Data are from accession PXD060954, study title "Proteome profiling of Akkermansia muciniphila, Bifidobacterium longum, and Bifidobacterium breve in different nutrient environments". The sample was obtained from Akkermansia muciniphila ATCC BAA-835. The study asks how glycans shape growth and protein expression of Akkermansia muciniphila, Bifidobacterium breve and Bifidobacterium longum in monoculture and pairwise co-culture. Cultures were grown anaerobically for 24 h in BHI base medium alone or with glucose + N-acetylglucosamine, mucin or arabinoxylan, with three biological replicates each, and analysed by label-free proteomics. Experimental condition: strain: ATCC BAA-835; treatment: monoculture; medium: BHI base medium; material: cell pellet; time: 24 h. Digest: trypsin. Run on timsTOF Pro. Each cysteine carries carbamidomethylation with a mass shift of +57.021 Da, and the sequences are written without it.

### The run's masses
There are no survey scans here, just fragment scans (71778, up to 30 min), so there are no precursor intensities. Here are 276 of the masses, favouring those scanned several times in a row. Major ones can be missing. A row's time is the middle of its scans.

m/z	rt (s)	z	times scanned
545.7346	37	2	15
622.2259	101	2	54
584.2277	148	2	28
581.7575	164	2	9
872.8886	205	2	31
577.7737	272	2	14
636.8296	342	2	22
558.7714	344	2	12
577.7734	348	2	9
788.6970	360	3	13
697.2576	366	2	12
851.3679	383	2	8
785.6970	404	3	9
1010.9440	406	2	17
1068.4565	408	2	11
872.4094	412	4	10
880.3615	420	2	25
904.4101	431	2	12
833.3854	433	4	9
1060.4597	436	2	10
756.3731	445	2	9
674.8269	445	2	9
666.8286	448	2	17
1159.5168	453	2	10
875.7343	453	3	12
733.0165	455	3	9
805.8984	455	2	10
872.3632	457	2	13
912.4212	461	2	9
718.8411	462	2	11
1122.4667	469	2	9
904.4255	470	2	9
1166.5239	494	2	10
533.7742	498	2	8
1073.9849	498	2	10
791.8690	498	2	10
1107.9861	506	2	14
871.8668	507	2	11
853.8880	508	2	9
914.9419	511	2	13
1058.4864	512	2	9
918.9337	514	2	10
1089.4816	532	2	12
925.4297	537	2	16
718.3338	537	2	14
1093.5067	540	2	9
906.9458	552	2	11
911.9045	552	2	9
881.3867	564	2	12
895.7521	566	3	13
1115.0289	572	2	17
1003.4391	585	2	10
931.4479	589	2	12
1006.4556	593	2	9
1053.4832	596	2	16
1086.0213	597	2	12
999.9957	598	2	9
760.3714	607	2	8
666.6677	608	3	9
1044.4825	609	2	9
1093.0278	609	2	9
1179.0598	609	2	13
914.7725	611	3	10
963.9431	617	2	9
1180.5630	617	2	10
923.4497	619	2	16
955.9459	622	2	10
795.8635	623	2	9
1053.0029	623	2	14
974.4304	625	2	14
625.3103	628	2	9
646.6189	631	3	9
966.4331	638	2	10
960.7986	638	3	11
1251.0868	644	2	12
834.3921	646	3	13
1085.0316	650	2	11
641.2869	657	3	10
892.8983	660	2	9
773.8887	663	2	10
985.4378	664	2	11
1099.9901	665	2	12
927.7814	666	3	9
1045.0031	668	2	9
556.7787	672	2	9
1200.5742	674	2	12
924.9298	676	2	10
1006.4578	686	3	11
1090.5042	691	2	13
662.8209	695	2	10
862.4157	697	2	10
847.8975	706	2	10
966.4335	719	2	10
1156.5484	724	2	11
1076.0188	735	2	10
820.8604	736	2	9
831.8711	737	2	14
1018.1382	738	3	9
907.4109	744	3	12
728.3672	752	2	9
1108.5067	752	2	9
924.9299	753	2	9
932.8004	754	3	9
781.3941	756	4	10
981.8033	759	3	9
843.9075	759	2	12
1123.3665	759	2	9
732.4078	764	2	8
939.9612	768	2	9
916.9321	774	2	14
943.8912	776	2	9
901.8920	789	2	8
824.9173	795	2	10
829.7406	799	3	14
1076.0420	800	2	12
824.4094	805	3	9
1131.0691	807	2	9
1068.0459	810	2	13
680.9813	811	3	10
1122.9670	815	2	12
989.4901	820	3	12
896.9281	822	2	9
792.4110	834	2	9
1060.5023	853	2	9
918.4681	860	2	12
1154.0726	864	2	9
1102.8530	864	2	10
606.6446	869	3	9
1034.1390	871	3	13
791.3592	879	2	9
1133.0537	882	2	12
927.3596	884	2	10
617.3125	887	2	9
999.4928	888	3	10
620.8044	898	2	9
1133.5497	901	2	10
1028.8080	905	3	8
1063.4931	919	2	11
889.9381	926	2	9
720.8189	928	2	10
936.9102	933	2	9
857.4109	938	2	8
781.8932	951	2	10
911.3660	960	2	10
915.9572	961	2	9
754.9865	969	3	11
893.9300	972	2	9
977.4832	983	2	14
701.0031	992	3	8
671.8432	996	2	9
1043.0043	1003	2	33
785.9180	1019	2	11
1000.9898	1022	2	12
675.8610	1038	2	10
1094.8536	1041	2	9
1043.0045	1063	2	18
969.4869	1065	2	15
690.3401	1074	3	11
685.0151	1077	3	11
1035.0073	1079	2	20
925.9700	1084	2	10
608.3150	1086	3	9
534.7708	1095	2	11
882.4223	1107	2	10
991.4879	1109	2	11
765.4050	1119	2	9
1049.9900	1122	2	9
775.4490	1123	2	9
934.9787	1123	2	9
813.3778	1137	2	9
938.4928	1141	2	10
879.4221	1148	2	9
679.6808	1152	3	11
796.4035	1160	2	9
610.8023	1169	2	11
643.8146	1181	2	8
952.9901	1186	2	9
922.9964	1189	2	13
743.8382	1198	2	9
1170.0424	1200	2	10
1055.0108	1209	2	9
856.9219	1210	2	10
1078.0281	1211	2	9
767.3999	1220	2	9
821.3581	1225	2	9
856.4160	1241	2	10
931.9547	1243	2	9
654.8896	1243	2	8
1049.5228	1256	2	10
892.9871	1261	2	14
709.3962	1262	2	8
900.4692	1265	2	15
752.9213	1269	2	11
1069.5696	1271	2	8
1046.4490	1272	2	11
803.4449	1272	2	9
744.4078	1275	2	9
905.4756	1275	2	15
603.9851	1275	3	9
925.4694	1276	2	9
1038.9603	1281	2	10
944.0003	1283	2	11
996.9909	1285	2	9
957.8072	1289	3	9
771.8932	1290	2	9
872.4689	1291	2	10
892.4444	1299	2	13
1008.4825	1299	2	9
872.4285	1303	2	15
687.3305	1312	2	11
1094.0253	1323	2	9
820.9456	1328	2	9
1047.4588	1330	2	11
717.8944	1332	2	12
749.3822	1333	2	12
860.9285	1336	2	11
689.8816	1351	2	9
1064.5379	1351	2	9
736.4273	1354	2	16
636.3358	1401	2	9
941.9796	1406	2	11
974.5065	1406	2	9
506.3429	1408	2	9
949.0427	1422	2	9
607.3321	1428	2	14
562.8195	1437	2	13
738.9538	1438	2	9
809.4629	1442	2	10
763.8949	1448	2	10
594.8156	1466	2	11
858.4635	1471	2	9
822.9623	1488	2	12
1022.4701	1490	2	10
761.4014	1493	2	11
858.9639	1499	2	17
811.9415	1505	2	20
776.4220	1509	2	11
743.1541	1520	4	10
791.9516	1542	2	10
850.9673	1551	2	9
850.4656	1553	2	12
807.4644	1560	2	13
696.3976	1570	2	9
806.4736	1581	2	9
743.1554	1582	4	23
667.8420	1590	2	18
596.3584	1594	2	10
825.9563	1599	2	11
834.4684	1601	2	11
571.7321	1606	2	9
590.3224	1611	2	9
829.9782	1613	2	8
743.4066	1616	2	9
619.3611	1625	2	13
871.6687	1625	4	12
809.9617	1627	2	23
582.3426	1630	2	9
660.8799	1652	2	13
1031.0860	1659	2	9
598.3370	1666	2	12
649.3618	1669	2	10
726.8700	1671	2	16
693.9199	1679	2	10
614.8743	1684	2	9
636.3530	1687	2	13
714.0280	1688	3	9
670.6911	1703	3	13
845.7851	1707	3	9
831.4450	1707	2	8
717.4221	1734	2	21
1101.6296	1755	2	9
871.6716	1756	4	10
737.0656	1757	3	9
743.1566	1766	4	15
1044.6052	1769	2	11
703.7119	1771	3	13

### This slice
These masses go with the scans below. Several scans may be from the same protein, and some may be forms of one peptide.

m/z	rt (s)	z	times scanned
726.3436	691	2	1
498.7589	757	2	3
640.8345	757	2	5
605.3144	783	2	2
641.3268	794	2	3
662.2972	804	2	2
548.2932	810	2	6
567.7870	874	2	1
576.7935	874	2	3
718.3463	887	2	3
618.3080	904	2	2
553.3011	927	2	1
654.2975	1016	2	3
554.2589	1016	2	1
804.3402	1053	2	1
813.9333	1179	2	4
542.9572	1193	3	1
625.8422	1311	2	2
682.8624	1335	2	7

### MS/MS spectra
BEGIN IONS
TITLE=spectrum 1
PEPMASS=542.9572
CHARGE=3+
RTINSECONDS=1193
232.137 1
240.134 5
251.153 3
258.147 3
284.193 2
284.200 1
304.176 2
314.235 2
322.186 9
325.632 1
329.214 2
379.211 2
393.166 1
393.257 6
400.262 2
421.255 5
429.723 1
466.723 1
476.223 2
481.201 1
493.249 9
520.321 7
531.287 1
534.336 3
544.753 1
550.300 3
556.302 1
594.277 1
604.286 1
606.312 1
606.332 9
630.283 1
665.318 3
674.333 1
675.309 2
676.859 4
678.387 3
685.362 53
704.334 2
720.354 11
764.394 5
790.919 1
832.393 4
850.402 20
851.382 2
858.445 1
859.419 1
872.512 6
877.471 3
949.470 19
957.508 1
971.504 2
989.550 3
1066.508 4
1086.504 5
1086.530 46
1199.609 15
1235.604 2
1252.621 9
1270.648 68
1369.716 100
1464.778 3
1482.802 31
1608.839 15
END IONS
Matched peaks: y_2 +GR = 232.137 | y_3 +F = 379.211 | y_4 +N = 493.249 | y_5 +L = 606.332 | y_7 +ED = 850.402 | y_8 +V = 949.470 | y_9 +H = 1086.530 | y_10 +L = 1199.609 | y_11 +A = 1270.648 | y_12 +V = 1369.716 | y_12++ = 685.362 | y_13 +L = 1482.802 | b_3 +GSL = 258.147 | b_7 = 678.387 | y_4-NH3 = 476.223 | y_6-NH3 = 704.334 | y_7-H2O = 832.393 | y_8-NH3++ = 466.723 | y_13-H2O = 1464.778 | b_3-H2O = 240.134 | int(ALH) = 322.186 | int(VALH) = 421.255 | int(HVED) = 481.201
Best candidate: GSLVALHVEDLNFGR, high
Protein: Amino acid-binding ACT (Amuc_0873, B2UQH1)

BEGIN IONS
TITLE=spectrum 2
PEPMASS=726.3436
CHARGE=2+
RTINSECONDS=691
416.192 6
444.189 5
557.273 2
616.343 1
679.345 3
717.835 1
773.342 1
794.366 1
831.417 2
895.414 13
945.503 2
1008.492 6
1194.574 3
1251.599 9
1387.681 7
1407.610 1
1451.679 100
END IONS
Matched peaks: y_6 = 679.345 | y_7 +D = 794.366 | y_8 +T = 895.414 | y_9 +I = 1008.492 | y_10 +W = 1194.574 | y_11 +G = 1251.599 | b_4 = 444.189 | b_5 +I = 557.273 | b_7 +TD = 773.342 | y_8-CH4SO = 831.417 | a_4 = 416.192 | precursor-NH3++ = 717.835 | precursor = 1451.679
Best candidate: AEGWITDM(ox)DAAKK, high
Protein: Thioredoxin domain (Amuc_0147, B2ULU7)

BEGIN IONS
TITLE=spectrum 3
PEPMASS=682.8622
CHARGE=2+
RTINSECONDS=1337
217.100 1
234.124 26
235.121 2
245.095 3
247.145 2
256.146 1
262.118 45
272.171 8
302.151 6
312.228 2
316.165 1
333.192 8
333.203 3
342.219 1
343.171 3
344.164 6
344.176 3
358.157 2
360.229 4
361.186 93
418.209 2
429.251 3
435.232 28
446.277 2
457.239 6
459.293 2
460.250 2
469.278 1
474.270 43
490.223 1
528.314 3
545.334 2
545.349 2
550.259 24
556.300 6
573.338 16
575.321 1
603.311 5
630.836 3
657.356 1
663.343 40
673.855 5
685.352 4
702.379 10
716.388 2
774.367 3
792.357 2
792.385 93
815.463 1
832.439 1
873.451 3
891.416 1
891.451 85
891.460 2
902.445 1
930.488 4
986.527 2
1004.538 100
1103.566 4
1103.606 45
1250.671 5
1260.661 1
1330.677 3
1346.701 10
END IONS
Matched peaks: y_2 +PR = 272.171 | y_3 +Y = 435.232 | y_4 +D = 550.259 | y_5 +L = 663.343 | y_6 +E = 792.385 | y_7 +V = 891.460 | y_8 +L = 1004.538 | y_9 +V = 1103.606 | y_10 +F = 1250.671 | b_2 +NF = 262.118 | b_3 +V = 361.186 | b_4 +L = 474.270 | b_5 +V = 573.338 | b_6 +E = 702.379 | b_7 +L = 815.463 | b_8 +D = 930.488 | y_3-NH3 = 418.209 | y_7-H2O = 873.451 | y_8-H2O = 986.527 | b_3-H2O = 343.171 | b_4-NH3 = 457.239 | b_6-NH3 = 685.352 | a_2 = 234.124 | a_3 = 333.192 | a_4 = 446.277 | precursor-H2O++ = 673.855 | int(FV) = 247.145 | int(VLV) = 312.228 | int(ELD) = 358.157 | int(FVL) = 360.229 | int(FVLV) = 459.293
Best candidate: NFVLVELDYPR, high
Protein: Thioredoxin domain (Amuc_0147, B2ULU7)

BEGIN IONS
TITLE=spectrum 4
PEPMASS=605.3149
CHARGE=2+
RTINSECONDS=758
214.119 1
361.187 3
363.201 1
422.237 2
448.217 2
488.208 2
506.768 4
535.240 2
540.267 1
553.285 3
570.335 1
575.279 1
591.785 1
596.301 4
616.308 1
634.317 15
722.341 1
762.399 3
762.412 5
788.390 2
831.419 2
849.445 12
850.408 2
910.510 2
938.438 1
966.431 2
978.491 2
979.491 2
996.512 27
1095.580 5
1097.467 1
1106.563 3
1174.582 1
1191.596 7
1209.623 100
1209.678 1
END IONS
Matched peaks: y_3 +FQK = 422.237 | y_5 +PD = 634.317 | y_6 +K = 762.412 | y_7 +S = 849.445 | y_8 +F = 996.512 | y_9 +V = 1095.580 | b_2 +NV = 214.119 | b_3 +F = 361.187 | b_4 +S = 448.217 | b_7 +KPD = 788.390 | y_5-H2O = 616.308 | y_8-NH3 = 979.491 | precursor = 1209.623 | int(FSK) = 363.201
Best candidate: NVFSKPDFQK, high
Protein: Thioredoxin domain (Amuc_0147, B2ULU7)

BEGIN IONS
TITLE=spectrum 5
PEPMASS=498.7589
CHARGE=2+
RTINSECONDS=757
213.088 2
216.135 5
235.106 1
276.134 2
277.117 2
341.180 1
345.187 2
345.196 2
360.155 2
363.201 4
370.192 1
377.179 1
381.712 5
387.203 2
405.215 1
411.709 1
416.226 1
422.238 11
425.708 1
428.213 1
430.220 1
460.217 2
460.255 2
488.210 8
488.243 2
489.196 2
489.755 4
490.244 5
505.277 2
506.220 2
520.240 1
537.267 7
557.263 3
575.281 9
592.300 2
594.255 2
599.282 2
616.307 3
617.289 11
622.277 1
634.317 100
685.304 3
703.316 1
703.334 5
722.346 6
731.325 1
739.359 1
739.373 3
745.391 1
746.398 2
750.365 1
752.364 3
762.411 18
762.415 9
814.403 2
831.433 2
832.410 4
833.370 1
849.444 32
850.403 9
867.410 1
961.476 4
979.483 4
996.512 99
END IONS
Against scan 4, this peptide measures about 213.11 Da lighter. The peaks in common include scan 4's y_3, y_5, y_6 and y_7. Shifted by that mass: that scan's b_4 to 235.106 (b_2 here), b_7 to 575.281 (b_5 here).
Matched peaks: y_3 +FQK = 422.238 | y_4 +D = 537.267 | y_5 +P = 634.317 | y_6 +K = 762.415 | y_6++ = 381.712 | y_7 +S = 849.444 | b_2 +FS = 235.106 | b_3 +K = 363.201 | b_4 +P = 460.255 | b_5 +D = 575.281 | b_6 +F = 722.346 | b_7 +Q = 850.403 | b_7++ = 425.708 | y_3-NH3 = 405.215 | y_4-NH3 = 520.240 | y_5-H2O = 616.307 | y_5-NH3 = 617.289 | y_6-NH3 = 745.391 | y_7-H2O = 831.433 | y_7-H2O++ = 416.226 | b_3-H2O = 345.196 | b_5-H2O = 557.263 | b_7-H2O = 832.410 | b_7-NH3 = 833.370 | precursor-H2O++ = 489.755 | precursor-NH3++ = 490.244 | precursor = 996.512 | int(PD) = 213.088 | int(SK) = 216.135 | int(FQ) = 276.134 | int(KPD) = 341.180 | int(PDF) = 360.155 | int(SKPD) = 428.213 | int(PDFQ) = 488.210
Best candidate: FSKPDFQK, high
Protein: Thioredoxin domain (Amuc_0147, B2ULU7)

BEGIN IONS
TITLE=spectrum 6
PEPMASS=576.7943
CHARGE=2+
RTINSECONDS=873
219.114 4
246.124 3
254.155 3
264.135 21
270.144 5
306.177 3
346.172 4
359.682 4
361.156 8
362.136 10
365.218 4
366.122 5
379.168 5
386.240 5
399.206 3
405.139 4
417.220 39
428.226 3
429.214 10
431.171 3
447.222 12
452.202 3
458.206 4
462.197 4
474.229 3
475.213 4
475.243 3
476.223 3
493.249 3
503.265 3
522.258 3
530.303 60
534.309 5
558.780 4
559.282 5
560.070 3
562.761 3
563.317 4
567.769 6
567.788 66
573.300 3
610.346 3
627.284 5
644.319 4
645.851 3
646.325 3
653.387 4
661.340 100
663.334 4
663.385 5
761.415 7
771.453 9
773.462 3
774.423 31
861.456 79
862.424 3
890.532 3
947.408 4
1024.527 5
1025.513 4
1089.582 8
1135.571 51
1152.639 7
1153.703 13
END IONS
Matched peaks: y_3 +QNR = 417.220 | y_4 +L = 530.303 | y_5 +M = 661.340 | y_6 +I = 774.423 | y_7 +S = 861.456 | y_8 +Y = 1024.527 | b_3 +QYS = 379.168 | y_3-H2O = 399.206 | y_5-NH3 = 644.319 | b_3-H2O = 361.156 | b_3-NH3 = 362.136 | b_4-H2O = 474.229 | b_4-NH3 = 475.213 | a_2 = 264.135 | precursor-H2O++ = 567.788
Best candidate: QYSIMLQNR, high
Protein: Amino acid-binding ACT (Amuc_0873, B2UQH1)

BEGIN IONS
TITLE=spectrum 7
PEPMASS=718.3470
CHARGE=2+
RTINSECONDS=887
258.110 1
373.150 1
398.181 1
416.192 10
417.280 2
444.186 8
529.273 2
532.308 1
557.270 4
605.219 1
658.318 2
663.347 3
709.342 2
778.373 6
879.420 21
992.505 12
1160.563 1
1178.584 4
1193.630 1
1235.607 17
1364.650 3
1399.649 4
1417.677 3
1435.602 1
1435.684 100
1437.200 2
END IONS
Against scan 2, this peptide measures about 15.99 Da lighter. Shared peaks include scan 2's b_4 and b_5. Shifted by that mass: that scan's y_6 to 663.347, y_7 to 778.373, y_8 to 879.420, y_9 to 992.505, y_10 to 1178.584.
Matched peaks: y_4 = 417.280 | y_5 +D = 532.308 | y_6 +M = 663.347 | y_7 +D = 778.373 | y_8 +T = 879.420 | y_9 +I = 992.505 | y_10 +W = 1178.584 | y_11 +G = 1235.607 | y_12 +E = 1364.650 | b_3 +AEG = 258.110 | b_4 +W = 444.186 | b_5 +I = 557.270 | b_6 +T = 658.318 | y_10-H2O = 1160.563 | a_4 = 416.192 | a_5 = 529.273 | precursor-H2O++ = 709.342 | precursor = 1435.684 | int(EGW) = 373.150
Best candidate: AEGWITDMDAAKK, high
Protein: Thioredoxin domain (Amuc_0147, B2ULU7)

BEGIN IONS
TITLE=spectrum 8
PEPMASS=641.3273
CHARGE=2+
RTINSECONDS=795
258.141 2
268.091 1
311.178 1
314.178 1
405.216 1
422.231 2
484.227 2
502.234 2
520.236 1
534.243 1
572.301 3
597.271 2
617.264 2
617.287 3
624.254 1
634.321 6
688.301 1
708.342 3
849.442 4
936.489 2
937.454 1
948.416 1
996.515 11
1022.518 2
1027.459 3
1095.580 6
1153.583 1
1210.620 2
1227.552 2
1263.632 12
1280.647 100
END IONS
Compared with scan 4, this peptide measures about 72.02 Da heavier. Recurring here: that scan's y_3, y_5, y_7, y_8 and y_9. Moved by the same mass: that scan's b_4 to 520.236 (b_5 here).
Matched peaks: y_3 +FQK = 422.231 | y_5 +PD = 634.321 | y_7 +SK = 849.442 | y_8 +F = 996.515 | y_9 +V = 1095.580 | y_10 +N(deam) = 1210.620 | b_5 = 520.236 | y_3-NH3 = 405.216 | y_5-NH3 = 617.287 | b_5-H2O = 502.234 | a_3 = 258.141
Best candidate: AN(deam)VFSKPDFQK, high
Protein: Thioredoxin domain (Amuc_0147, B2ULU7)

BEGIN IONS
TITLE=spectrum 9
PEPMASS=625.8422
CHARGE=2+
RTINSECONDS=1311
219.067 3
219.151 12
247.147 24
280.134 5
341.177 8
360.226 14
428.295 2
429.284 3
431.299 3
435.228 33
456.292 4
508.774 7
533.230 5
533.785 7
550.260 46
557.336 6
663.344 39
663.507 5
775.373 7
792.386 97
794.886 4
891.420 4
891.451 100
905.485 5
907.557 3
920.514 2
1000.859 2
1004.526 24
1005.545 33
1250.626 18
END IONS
Against scan 3, this peptide measures about 114.04 Da lighter. The peaks in common include scan 3's y_3, y_4, y_5, y_6, y_7 and y_8. Moved by the same mass: that scan's b_3 to 247.147 (b_2 here), b_4 to 360.226 (b_3 here).
Matched peaks: y_3 +YPR = 435.228 | y_4 +D = 550.260 | y_5 +L = 663.344 | y_6 +E = 792.386 | y_7 +V = 891.451 | y_8 +L = 1004.526 | b_2 +FV = 247.147 | b_3 +L = 360.226 | y_4-NH3 = 533.230 | a_2 = 219.151
Best candidate: FVLVELDYPR, high
Protein: Thioredoxin domain (Amuc_0147, B2ULU7)

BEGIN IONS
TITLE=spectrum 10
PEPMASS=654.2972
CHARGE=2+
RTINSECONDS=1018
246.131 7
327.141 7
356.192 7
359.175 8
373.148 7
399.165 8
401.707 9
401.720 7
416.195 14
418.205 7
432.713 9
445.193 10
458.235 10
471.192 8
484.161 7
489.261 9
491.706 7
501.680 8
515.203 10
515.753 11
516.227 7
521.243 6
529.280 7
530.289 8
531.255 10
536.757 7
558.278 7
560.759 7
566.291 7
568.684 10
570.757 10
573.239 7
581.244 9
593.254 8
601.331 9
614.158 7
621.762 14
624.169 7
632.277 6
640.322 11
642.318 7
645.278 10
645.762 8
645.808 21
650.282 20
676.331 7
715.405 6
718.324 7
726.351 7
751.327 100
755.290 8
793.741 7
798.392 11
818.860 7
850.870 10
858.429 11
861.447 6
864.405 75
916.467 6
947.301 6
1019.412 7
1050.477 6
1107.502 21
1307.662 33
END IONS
Relative to scan 7, the neutral mass is about 128.10 Da lighter. Moved by the same mass: that scan's y_7 to 650.282 (y_6 here), y_8 to 751.327 (y_7 here), y_9 to 864.405 (y_8 here), y_10 to 1050.477 (y_9 here), y_11 to 1107.502 (y_10 here).
Matched peaks: y_6 = 650.282 | y_7 +T = 751.327 | y_8 +I = 864.405 | y_8++ = 432.713 | y_9 +W = 1050.477 | y_10 +G = 1107.502 | b_9 = 1019.412 | y_6-H2O = 632.277 | int(EGW) = 373.148
Best candidate: AEGWITDMDAAK, high
Protein: Thioredoxin domain (Amuc_0147, B2ULU7)

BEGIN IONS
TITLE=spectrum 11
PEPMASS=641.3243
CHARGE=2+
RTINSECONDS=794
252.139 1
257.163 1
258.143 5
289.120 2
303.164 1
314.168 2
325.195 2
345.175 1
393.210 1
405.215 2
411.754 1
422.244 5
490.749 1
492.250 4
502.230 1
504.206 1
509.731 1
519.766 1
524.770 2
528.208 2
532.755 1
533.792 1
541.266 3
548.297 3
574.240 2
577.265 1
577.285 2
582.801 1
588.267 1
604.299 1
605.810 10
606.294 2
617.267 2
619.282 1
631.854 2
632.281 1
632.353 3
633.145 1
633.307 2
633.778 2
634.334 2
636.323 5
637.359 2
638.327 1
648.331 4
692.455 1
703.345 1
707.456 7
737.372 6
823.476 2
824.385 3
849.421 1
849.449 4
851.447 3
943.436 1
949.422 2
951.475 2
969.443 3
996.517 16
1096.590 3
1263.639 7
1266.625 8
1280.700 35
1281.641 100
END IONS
Relative to scan 4, this peptide measures about 72.02 Da heavier. Recurring here: scan 4's y_3, y_7 and y_8.
Matched peaks: y_3 +FQK = 422.244 | y_7 = 849.449 | y_8 +F = 996.517 | y_9++ +V = 548.297 | y_10++ +N(deam) = 605.810 | b_6 = 648.331 | y_2-H2O = 257.163 | y_3-NH3 = 405.215 | b_5-H2O = 502.230 | a_3 = 258.143
Best candidate: AN(deam)VFSKPDFQK, high
Protein: Thioredoxin domain (Amuc_0147, B2ULU7)

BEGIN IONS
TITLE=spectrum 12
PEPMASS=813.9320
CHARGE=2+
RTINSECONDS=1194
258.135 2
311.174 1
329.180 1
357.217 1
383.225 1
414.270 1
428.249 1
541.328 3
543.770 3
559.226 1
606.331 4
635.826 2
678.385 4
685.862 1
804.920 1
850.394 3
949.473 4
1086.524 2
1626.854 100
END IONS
The same neutral mass as scan 1, at another charge and at about the same time. Recurring here: scan 1's b_7, y_5, y_7, y_8 and y_9.
Matched peaks: y_5 = 606.331 | y_7 +ED = 850.394 | y_8 +V = 949.473 | y_9 +H = 1086.524 | y_9++ = 543.770 | y_11++ +AL = 635.826 | b_4 = 357.217 | b_5 +A = 428.249 | b_6 +L = 541.328 | b_7 +H = 678.385 | precursor-H2O++ = 804.920 | precursor = 1626.854
Best candidate: GSLVALHVEDLNFGR, fairly high
Protein: Amino acid-binding ACT (Amuc_0873, B2UQH1)

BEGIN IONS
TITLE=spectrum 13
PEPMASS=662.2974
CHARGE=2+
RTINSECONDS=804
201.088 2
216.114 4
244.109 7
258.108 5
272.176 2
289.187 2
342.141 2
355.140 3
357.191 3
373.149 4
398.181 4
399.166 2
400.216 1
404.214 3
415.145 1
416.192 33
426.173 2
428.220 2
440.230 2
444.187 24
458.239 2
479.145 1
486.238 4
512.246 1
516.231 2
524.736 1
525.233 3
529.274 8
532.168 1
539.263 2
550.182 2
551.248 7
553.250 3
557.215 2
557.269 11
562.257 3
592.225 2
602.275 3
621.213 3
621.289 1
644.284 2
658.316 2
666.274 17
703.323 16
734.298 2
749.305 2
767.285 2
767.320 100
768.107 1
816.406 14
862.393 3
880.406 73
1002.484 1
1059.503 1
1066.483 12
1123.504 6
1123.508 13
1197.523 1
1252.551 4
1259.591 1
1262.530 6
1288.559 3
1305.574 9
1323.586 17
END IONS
Compared with scan 10, the neutral mass is about 16.00 Da heavier. Moved by the same mass: scan 10's y_6 to 666.274, y_7 to 767.320, y_8 to 880.406, y_9 to 1066.483, y_10 to 1123.508.
Matched peaks: y_3 +AAK = 289.187 | y_4 +D = 404.214 | y_5 +M(ox) = 551.248 | y_6 +D = 666.274 | y_7 +T = 767.320 | y_8 +I = 880.406 | y_9 +W = 1066.483 | y_10 +G = 1123.508 | y_10++ = 562.257 | y_11 +E = 1252.551 | b_2 +AE = 201.088 | b_3 +G = 258.108 | b_4 +W = 444.187 | b_5 +I = 557.269 | b_6 +T = 658.316 | y_6-CH4SO = 602.275 | y_7-CH4SO = 703.323 | y_7-H2O = 749.305 | y_8-CH4SO = 816.406 | y_8-H2O = 862.393 | y_9-CH4SO = 1002.484 | y_9-H2O++ = 524.736 | y_9-NH3++ = 525.233 | y_10-CH4SO = 1059.503 | y_10-H2O++ = 553.250 | b_4-H2O = 426.173 | b_5-H2O = 539.263 | a_4 = 416.192 | a_5 = 529.274 | precursor = 1323.586 | int(GW-CO) = 216.114 | int(GW) = 244.109 | int(EGW-H2O) = 355.140 | int(GWI) = 357.191 | int(EGW) = 373.149 | int(GWIT) = 458.239 | int(TDM(ox)D) = 479.145
Best candidate: AEGWITDM(ox)DAAK, high
Protein: Thioredoxin domain (Amuc_0147, B2ULU7)

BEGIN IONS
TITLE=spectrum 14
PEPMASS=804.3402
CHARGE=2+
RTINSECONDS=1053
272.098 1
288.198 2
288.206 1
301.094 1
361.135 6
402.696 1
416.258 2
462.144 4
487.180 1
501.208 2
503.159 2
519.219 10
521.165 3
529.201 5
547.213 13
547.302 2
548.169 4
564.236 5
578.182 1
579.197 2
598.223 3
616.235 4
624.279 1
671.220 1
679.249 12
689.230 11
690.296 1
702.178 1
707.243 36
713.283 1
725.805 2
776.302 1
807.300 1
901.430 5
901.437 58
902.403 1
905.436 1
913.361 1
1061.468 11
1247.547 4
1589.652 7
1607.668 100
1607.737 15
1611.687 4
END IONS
Matched peaks: y_2 +LR = 288.206 | y_3 +Q = 416.258 | y_4 +M = 547.302 | y_6++ +PC = 402.696 | y_7 +P = 901.437 | y_8 +C = 1061.468 | y_9 +W = 1247.547 | y_9++ = 624.279 | b_4 = 361.135 | b_5 +W = 547.213 | b_6 +C = 707.243 | b_5-H2O = 529.201 | b_6-H2O = 689.230 | a_5 = 519.219 | a_6 = 679.249 | precursor = 1607.668 | int(DWC) = 462.144
Best candidate: TGSDWCPPCMQLR, high
Protein: Thioredoxin domain (Amuc_0147, B2ULU7)

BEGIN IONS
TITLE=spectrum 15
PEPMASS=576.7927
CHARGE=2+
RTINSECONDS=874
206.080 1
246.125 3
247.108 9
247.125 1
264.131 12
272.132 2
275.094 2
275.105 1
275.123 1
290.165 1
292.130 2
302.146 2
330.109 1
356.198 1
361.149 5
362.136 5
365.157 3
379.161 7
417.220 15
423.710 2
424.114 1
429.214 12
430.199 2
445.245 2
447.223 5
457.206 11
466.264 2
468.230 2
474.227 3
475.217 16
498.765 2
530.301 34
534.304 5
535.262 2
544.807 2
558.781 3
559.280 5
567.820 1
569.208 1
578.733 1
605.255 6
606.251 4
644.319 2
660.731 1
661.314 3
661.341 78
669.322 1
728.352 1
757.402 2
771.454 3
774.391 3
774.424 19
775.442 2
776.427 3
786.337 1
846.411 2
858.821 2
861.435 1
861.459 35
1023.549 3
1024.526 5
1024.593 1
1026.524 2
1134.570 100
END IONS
Same precursor as scan 6 and at about the same time. Shared peaks include that scan's b_3, y_3, y_4, y_5, y_6, y_7 and y_8.
Matched peaks: y_3 +QNR = 417.220 | y_4 +L = 530.301 | y_5 +M = 661.341 | y_6 +I = 774.424 | y_7 +S = 861.459 | y_8 +Y = 1024.526 | b_2 +QY = 292.130 | b_3 +S = 379.161 | y_2-NH3 = 272.132 | y_5-NH3 = 644.319 | y_6-NH3 = 757.402 | b_2-NH3 = 275.105 | b_3-H2O = 361.149 | b_3-NH3 = 362.136 | b_4-H2O = 474.227 | b_4-NH3 = 475.217 | b_5-NH3 = 606.251 | b_7-H2O = 846.411 | a_2 = 264.131 | int(SIML) = 445.245
Best candidate: QYSIMLQNR, high
Protein: Amino acid-binding ACT (Amuc_0873, B2UQH1)

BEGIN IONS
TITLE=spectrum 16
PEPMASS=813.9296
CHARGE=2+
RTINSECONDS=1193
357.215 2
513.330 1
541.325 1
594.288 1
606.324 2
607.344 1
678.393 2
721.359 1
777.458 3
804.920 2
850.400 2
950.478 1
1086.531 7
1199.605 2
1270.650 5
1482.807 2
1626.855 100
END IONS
The same precursor as scan 12 and at about the same time. Recurring here: scan 12's b_4, b_6, b_7, y_5, y_7 and y_9.
Matched peaks: y_5 = 606.324 | y_6 +D = 721.359 | y_7 +E = 850.400 | y_9 +HV = 1086.531 | y_10 +L = 1199.605 | y_11 +A = 1270.650 | y_13 +LV = 1482.807 | b_4 = 357.215 | b_6 +AL = 541.325 | b_7 +H = 678.393 | b_8 +V = 777.458 | precursor-H2O++ = 804.920 | precursor = 1626.855
Best candidate: GSLVALHVEDLNFGR, high
Protein: Amino acid-binding ACT (Amuc_0873, B2UQH1)

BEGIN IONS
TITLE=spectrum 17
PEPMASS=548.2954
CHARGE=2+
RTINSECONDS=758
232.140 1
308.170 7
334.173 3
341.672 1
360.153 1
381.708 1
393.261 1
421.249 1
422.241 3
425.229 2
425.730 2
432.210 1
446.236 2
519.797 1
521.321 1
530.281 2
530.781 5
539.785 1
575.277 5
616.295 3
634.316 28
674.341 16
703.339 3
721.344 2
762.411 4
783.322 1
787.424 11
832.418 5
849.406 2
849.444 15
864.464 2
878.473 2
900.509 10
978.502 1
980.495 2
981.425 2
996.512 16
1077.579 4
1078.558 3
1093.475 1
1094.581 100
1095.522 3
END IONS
Compared with scan 5, this peptide measures about 99.07 Da heavier. The peaks in common include that scan's y_3, y_5, y_6, y_6++ and y_7. Moved by the same mass: scan 5's b_2 to 334.173 (b_3 here), b_5 to 674.341 (b_6 here).
Matched peaks: y_3 +FQK = 422.241 | y_5 +PD = 634.316 | y_6 +K = 762.411 | y_6++ = 381.708 | y_7 +S = 849.444 | y_7++ = 425.229 | y_8 +F = 996.512 | b_3 +VFS = 334.173 | b_6 +KPD = 674.341 | y_7-NH3 = 832.418 | y_8-H2O = 978.502 | precursor-NH3++ = 539.785 | int(PDF) = 360.153
Best candidate: VFSKPDFQK, high
Protein: Thioredoxin domain (Amuc_0147, B2ULU7)

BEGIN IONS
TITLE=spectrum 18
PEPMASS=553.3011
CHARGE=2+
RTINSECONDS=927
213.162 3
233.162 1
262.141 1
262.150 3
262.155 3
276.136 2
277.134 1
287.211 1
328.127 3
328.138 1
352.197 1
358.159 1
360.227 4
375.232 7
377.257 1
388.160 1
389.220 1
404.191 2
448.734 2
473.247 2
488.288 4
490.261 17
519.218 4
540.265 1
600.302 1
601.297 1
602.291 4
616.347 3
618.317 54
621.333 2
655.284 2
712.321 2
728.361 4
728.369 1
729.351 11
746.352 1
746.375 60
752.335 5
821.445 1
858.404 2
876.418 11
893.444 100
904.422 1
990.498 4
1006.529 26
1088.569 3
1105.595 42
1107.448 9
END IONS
Matched peaks: y_2 +SR = 262.150 | y_3 +L = 375.232 | y_4 +D = 490.261 | y_5 +Q = 618.317 | y_6 +Q = 746.375 | y_7 +F = 893.444 | y_8 +L = 1006.529 | b_2 +VL = 213.162 | b_3 +F = 360.227 | b_4 +Q = 488.288 | b_5 +Q = 616.347 | y_5-H2O = 600.302 | y_5-NH3 = 601.297 | y_6-H2O = 728.369 | y_6-NH3 = 729.351 | y_7-NH3 = 876.418 | precursor = 1105.595 | int(FQ) = 276.136 | int(LFQ) = 389.220 | int(FQQ) = 404.191 | int(FQQD) = 519.218
Best candidate: VLFQQDLSR, low / VLFQQDISR, very low
Protein: Amino acid-binding ACT (Amuc_0873, B2UQH1)

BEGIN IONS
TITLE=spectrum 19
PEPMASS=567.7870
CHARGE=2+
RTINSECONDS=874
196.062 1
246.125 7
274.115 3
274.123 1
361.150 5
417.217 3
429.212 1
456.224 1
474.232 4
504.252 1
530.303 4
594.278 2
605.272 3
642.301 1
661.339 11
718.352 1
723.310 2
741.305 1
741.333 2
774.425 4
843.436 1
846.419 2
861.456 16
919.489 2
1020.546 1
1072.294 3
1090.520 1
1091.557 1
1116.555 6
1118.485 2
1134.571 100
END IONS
Matched peaks: none
Best candidate: unknown

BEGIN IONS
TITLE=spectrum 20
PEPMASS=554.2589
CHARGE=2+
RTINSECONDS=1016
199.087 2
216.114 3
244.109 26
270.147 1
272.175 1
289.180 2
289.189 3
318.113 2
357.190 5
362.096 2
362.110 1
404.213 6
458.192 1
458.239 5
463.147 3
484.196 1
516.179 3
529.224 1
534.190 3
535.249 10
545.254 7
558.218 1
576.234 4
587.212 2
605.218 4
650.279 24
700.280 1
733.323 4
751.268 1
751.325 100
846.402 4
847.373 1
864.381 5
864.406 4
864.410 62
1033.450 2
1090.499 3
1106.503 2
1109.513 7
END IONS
Relative to scan 10, this peptide measures about 200.08 Da lighter. Shared peaks include scan 10's y_6, y_7 and y_8.
Matched peaks: y_3 +AAK = 289.189 | y_4 +D = 404.213 | y_5 +M = 535.249 | y_6 +D = 650.279 | y_7 +T = 751.325 | y_8 +I = 864.410 | b_2 +GW = 244.109 | b_3 +I = 357.190 | b_4 +T = 458.239 | y_7-H2O = 733.323 | y_8-H2O = 846.402 | a_2 = 216.114 | precursor-H2O++ = 545.254 | int(MDA) = 318.113 | int(TDMD) = 463.147
Best candidate: GWITDMDAAK, high
Protein: Thioredoxin domain (Amuc_0147, B2ULU7)

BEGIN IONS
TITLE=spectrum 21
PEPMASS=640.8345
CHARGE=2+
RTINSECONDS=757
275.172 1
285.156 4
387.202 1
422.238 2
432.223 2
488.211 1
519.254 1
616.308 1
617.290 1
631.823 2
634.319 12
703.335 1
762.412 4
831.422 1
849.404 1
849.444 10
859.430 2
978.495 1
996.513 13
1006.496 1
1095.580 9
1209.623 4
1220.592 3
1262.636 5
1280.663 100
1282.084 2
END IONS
Compared with scan 11, this peptide measures about 0.98 Da lighter. Shared peaks include scan 11's y_3, y_7 and y_8.
Matched peaks: y_2 +QK = 275.172 | y_3 +F = 422.238 | y_5 +PD = 634.319 | y_6 +K = 762.412 | y_7 +S = 849.444 | y_8 +F = 996.513 | y_9 +V = 1095.580 | y_10 +N = 1209.623 | b_3 +ANV = 285.156 | b_4 +F = 432.223 | b_5 +S = 519.254 | b_8 +KPD = 859.430 | b_9 +F = 1006.496 | y_5-H2O = 616.308 | y_5-NH3 = 617.290 | y_8-H2O = 978.495 | precursor-H2O++ = 631.823 | precursor = 1280.663 | int(PDFQ) = 488.211
Best candidate: ANVFSKPDFQK, high
Protein: Thioredoxin domain (Amuc_0147, B2ULU7)

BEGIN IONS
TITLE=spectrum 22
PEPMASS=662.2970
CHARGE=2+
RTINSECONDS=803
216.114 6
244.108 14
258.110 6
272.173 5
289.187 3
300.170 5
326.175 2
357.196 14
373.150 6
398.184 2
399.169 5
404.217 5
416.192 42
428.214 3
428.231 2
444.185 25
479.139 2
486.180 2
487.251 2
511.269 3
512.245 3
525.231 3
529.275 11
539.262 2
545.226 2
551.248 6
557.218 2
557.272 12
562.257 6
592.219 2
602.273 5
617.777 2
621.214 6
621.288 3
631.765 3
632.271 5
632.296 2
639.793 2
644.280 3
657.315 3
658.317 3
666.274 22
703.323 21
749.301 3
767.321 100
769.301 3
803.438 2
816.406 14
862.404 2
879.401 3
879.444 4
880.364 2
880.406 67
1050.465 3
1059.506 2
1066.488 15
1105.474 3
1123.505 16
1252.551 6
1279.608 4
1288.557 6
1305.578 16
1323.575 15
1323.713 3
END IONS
The same precursor as scan 13 and at about the same time. The peaks in common include scan 13's y_5, y_6, y_7, y_8, y_9, y_10, y_10++ and y_11.
Matched peaks: y_3 +AAK = 289.187 | y_4 +D = 404.217 | y_5 +M(ox) = 551.248 | y_6 +D = 666.274 | y_7 +T = 767.321 | y_8 +I = 880.406 | y_9 +W = 1066.488 | y_10 +G = 1123.505 | y_10++ = 562.257 | y_11 +E = 1252.551 | b_3 +AEG = 258.110 | b_4 +W = 444.185 | b_5 +I = 557.272 | b_6 +T = 658.317 | y_5-CH4SO = 487.251 | y_6-CH4SO = 602.273 | y_7-CH4SO = 703.323 | y_8-CH4SO = 816.406 | y_8-H2O = 862.404 | y_9-NH3++ = 525.231 | y_10-CH4SO = 1059.506 | y_11-H2O++ = 617.777 | b_5-H2O = 539.262 | a_4 = 416.192 | a_5 = 529.275 | int(GW-CO) = 216.114 | int(GW) = 244.108 | int(WI-CO) = 272.173 | int(WI) = 300.170 | int(EGW) = 373.150
Best candidate: AEGWITDM(ox)DAAK, high
Protein: Thioredoxin domain (Amuc_0147, B2ULU7)

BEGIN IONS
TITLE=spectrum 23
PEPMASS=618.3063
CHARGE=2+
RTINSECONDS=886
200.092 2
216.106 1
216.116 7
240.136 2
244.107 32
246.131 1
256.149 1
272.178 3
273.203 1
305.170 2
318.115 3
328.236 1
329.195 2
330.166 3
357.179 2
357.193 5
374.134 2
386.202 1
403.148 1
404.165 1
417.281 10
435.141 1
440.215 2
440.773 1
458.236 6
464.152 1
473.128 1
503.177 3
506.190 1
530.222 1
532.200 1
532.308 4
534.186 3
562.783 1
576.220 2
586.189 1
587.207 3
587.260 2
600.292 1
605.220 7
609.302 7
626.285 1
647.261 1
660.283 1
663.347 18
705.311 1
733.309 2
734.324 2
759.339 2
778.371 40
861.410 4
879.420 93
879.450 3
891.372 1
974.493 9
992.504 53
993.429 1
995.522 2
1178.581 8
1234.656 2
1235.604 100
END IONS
Relative to scan 20, this peptide measures about 128.09 Da heavier. The peaks in common include scan 20's b_2, b_3 and b_4. Shifted by that mass: that scan's y_3 to 417.281 (y_4 here), y_4 to 532.308 (y_5 here), y_5 to 663.347 (y_6 here), y_6 to 778.371 (y_7 here), y_7 to 879.420 (y_8 here).
Matched peaks: y_4 = 417.281 | y_5 +D = 532.308 | y_6 +M = 663.347 | y_7 +D = 778.371 | y_8 +T = 879.420 | y_8++ = 440.215 | y_9 +I = 992.504 | y_10 +W = 1178.581 | b_2 +GW = 244.107 | b_3 +I = 357.193 | b_4 +T = 458.236 | y_8-H2O = 861.410 | y_9-H2O = 974.493 | a_2 = 216.116 | a_3 = 329.195 | precursor-H2O++ = 609.302 | precursor = 1235.604 | int(ITD) = 330.166 | int(DAAK) = 386.202
Best candidate: GWITDMDAAKK, high
Protein: Thioredoxin domain (Amuc_0147, B2ULU7)

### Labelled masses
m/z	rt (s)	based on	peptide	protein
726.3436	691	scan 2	AEGWITDM(ox)DAAKK	Thioredoxin domain (B2ULU7)
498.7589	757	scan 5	FSKPDFQK	Thioredoxin domain (B2ULU7)
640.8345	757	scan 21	ANVFSKPDFQK	Thioredoxin domain (B2ULU7)
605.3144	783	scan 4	NVFSKPDFQK	Thioredoxin domain (B2ULU7)
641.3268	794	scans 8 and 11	AN(deam)VFSKPDFQK	Thioredoxin domain (B2ULU7)
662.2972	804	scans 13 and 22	AEGWITDM(ox)DAAK	Thioredoxin domain (B2ULU7)
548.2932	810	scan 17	VFSKPDFQK	Thioredoxin domain (B2ULU7)
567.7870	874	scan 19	unassigned	-
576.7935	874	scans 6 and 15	QYSIMLQNR	Amino acid-binding ACT (B2UQH1)
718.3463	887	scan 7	AEGWITDMDAAKK	Thioredoxin domain (B2ULU7)
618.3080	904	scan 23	GWITDMDAAKK	Thioredoxin domain (B2ULU7)
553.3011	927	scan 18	VLFQQDLSR (I or L uncertain)	Amino acid-binding ACT (B2UQH1)
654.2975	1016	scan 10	AEGWITDMDAAK	Thioredoxin domain (B2ULU7)
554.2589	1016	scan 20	GWITDMDAAK	Thioredoxin domain (B2ULU7)
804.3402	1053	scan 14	TGSDWCPPCMQLR	Thioredoxin domain (B2ULU7)
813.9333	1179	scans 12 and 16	GSLVALHVEDLNFGR	Amino acid-binding ACT (B2UQH1)
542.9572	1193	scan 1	GSLVALHVEDLNFGR	Amino acid-binding ACT (B2UQH1)
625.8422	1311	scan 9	FVLVELDYPR	Thioredoxin domain (B2ULU7)
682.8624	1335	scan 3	NFVLVELDYPR	Thioredoxin domain (B2ULU7)

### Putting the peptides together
- Scans 1, 6, 12, 15, 16 and 18: 3 peptides of Amino acid-binding ACT (Amuc_0873, B2UQH1). These scans cover residues 15-23, 120-134 and 144-152 of its 152 residues.
- Scans 2, 3, 4, 5, 7, 8, 9, 10, 11, 13, 14, 17, 20, 21, 22 and 23: 11 peptides of Thioredoxin domain (Amuc_0147, B2ULU7). These scans cover residues 20-32, 46-69 and 74-84 of its 321 residues.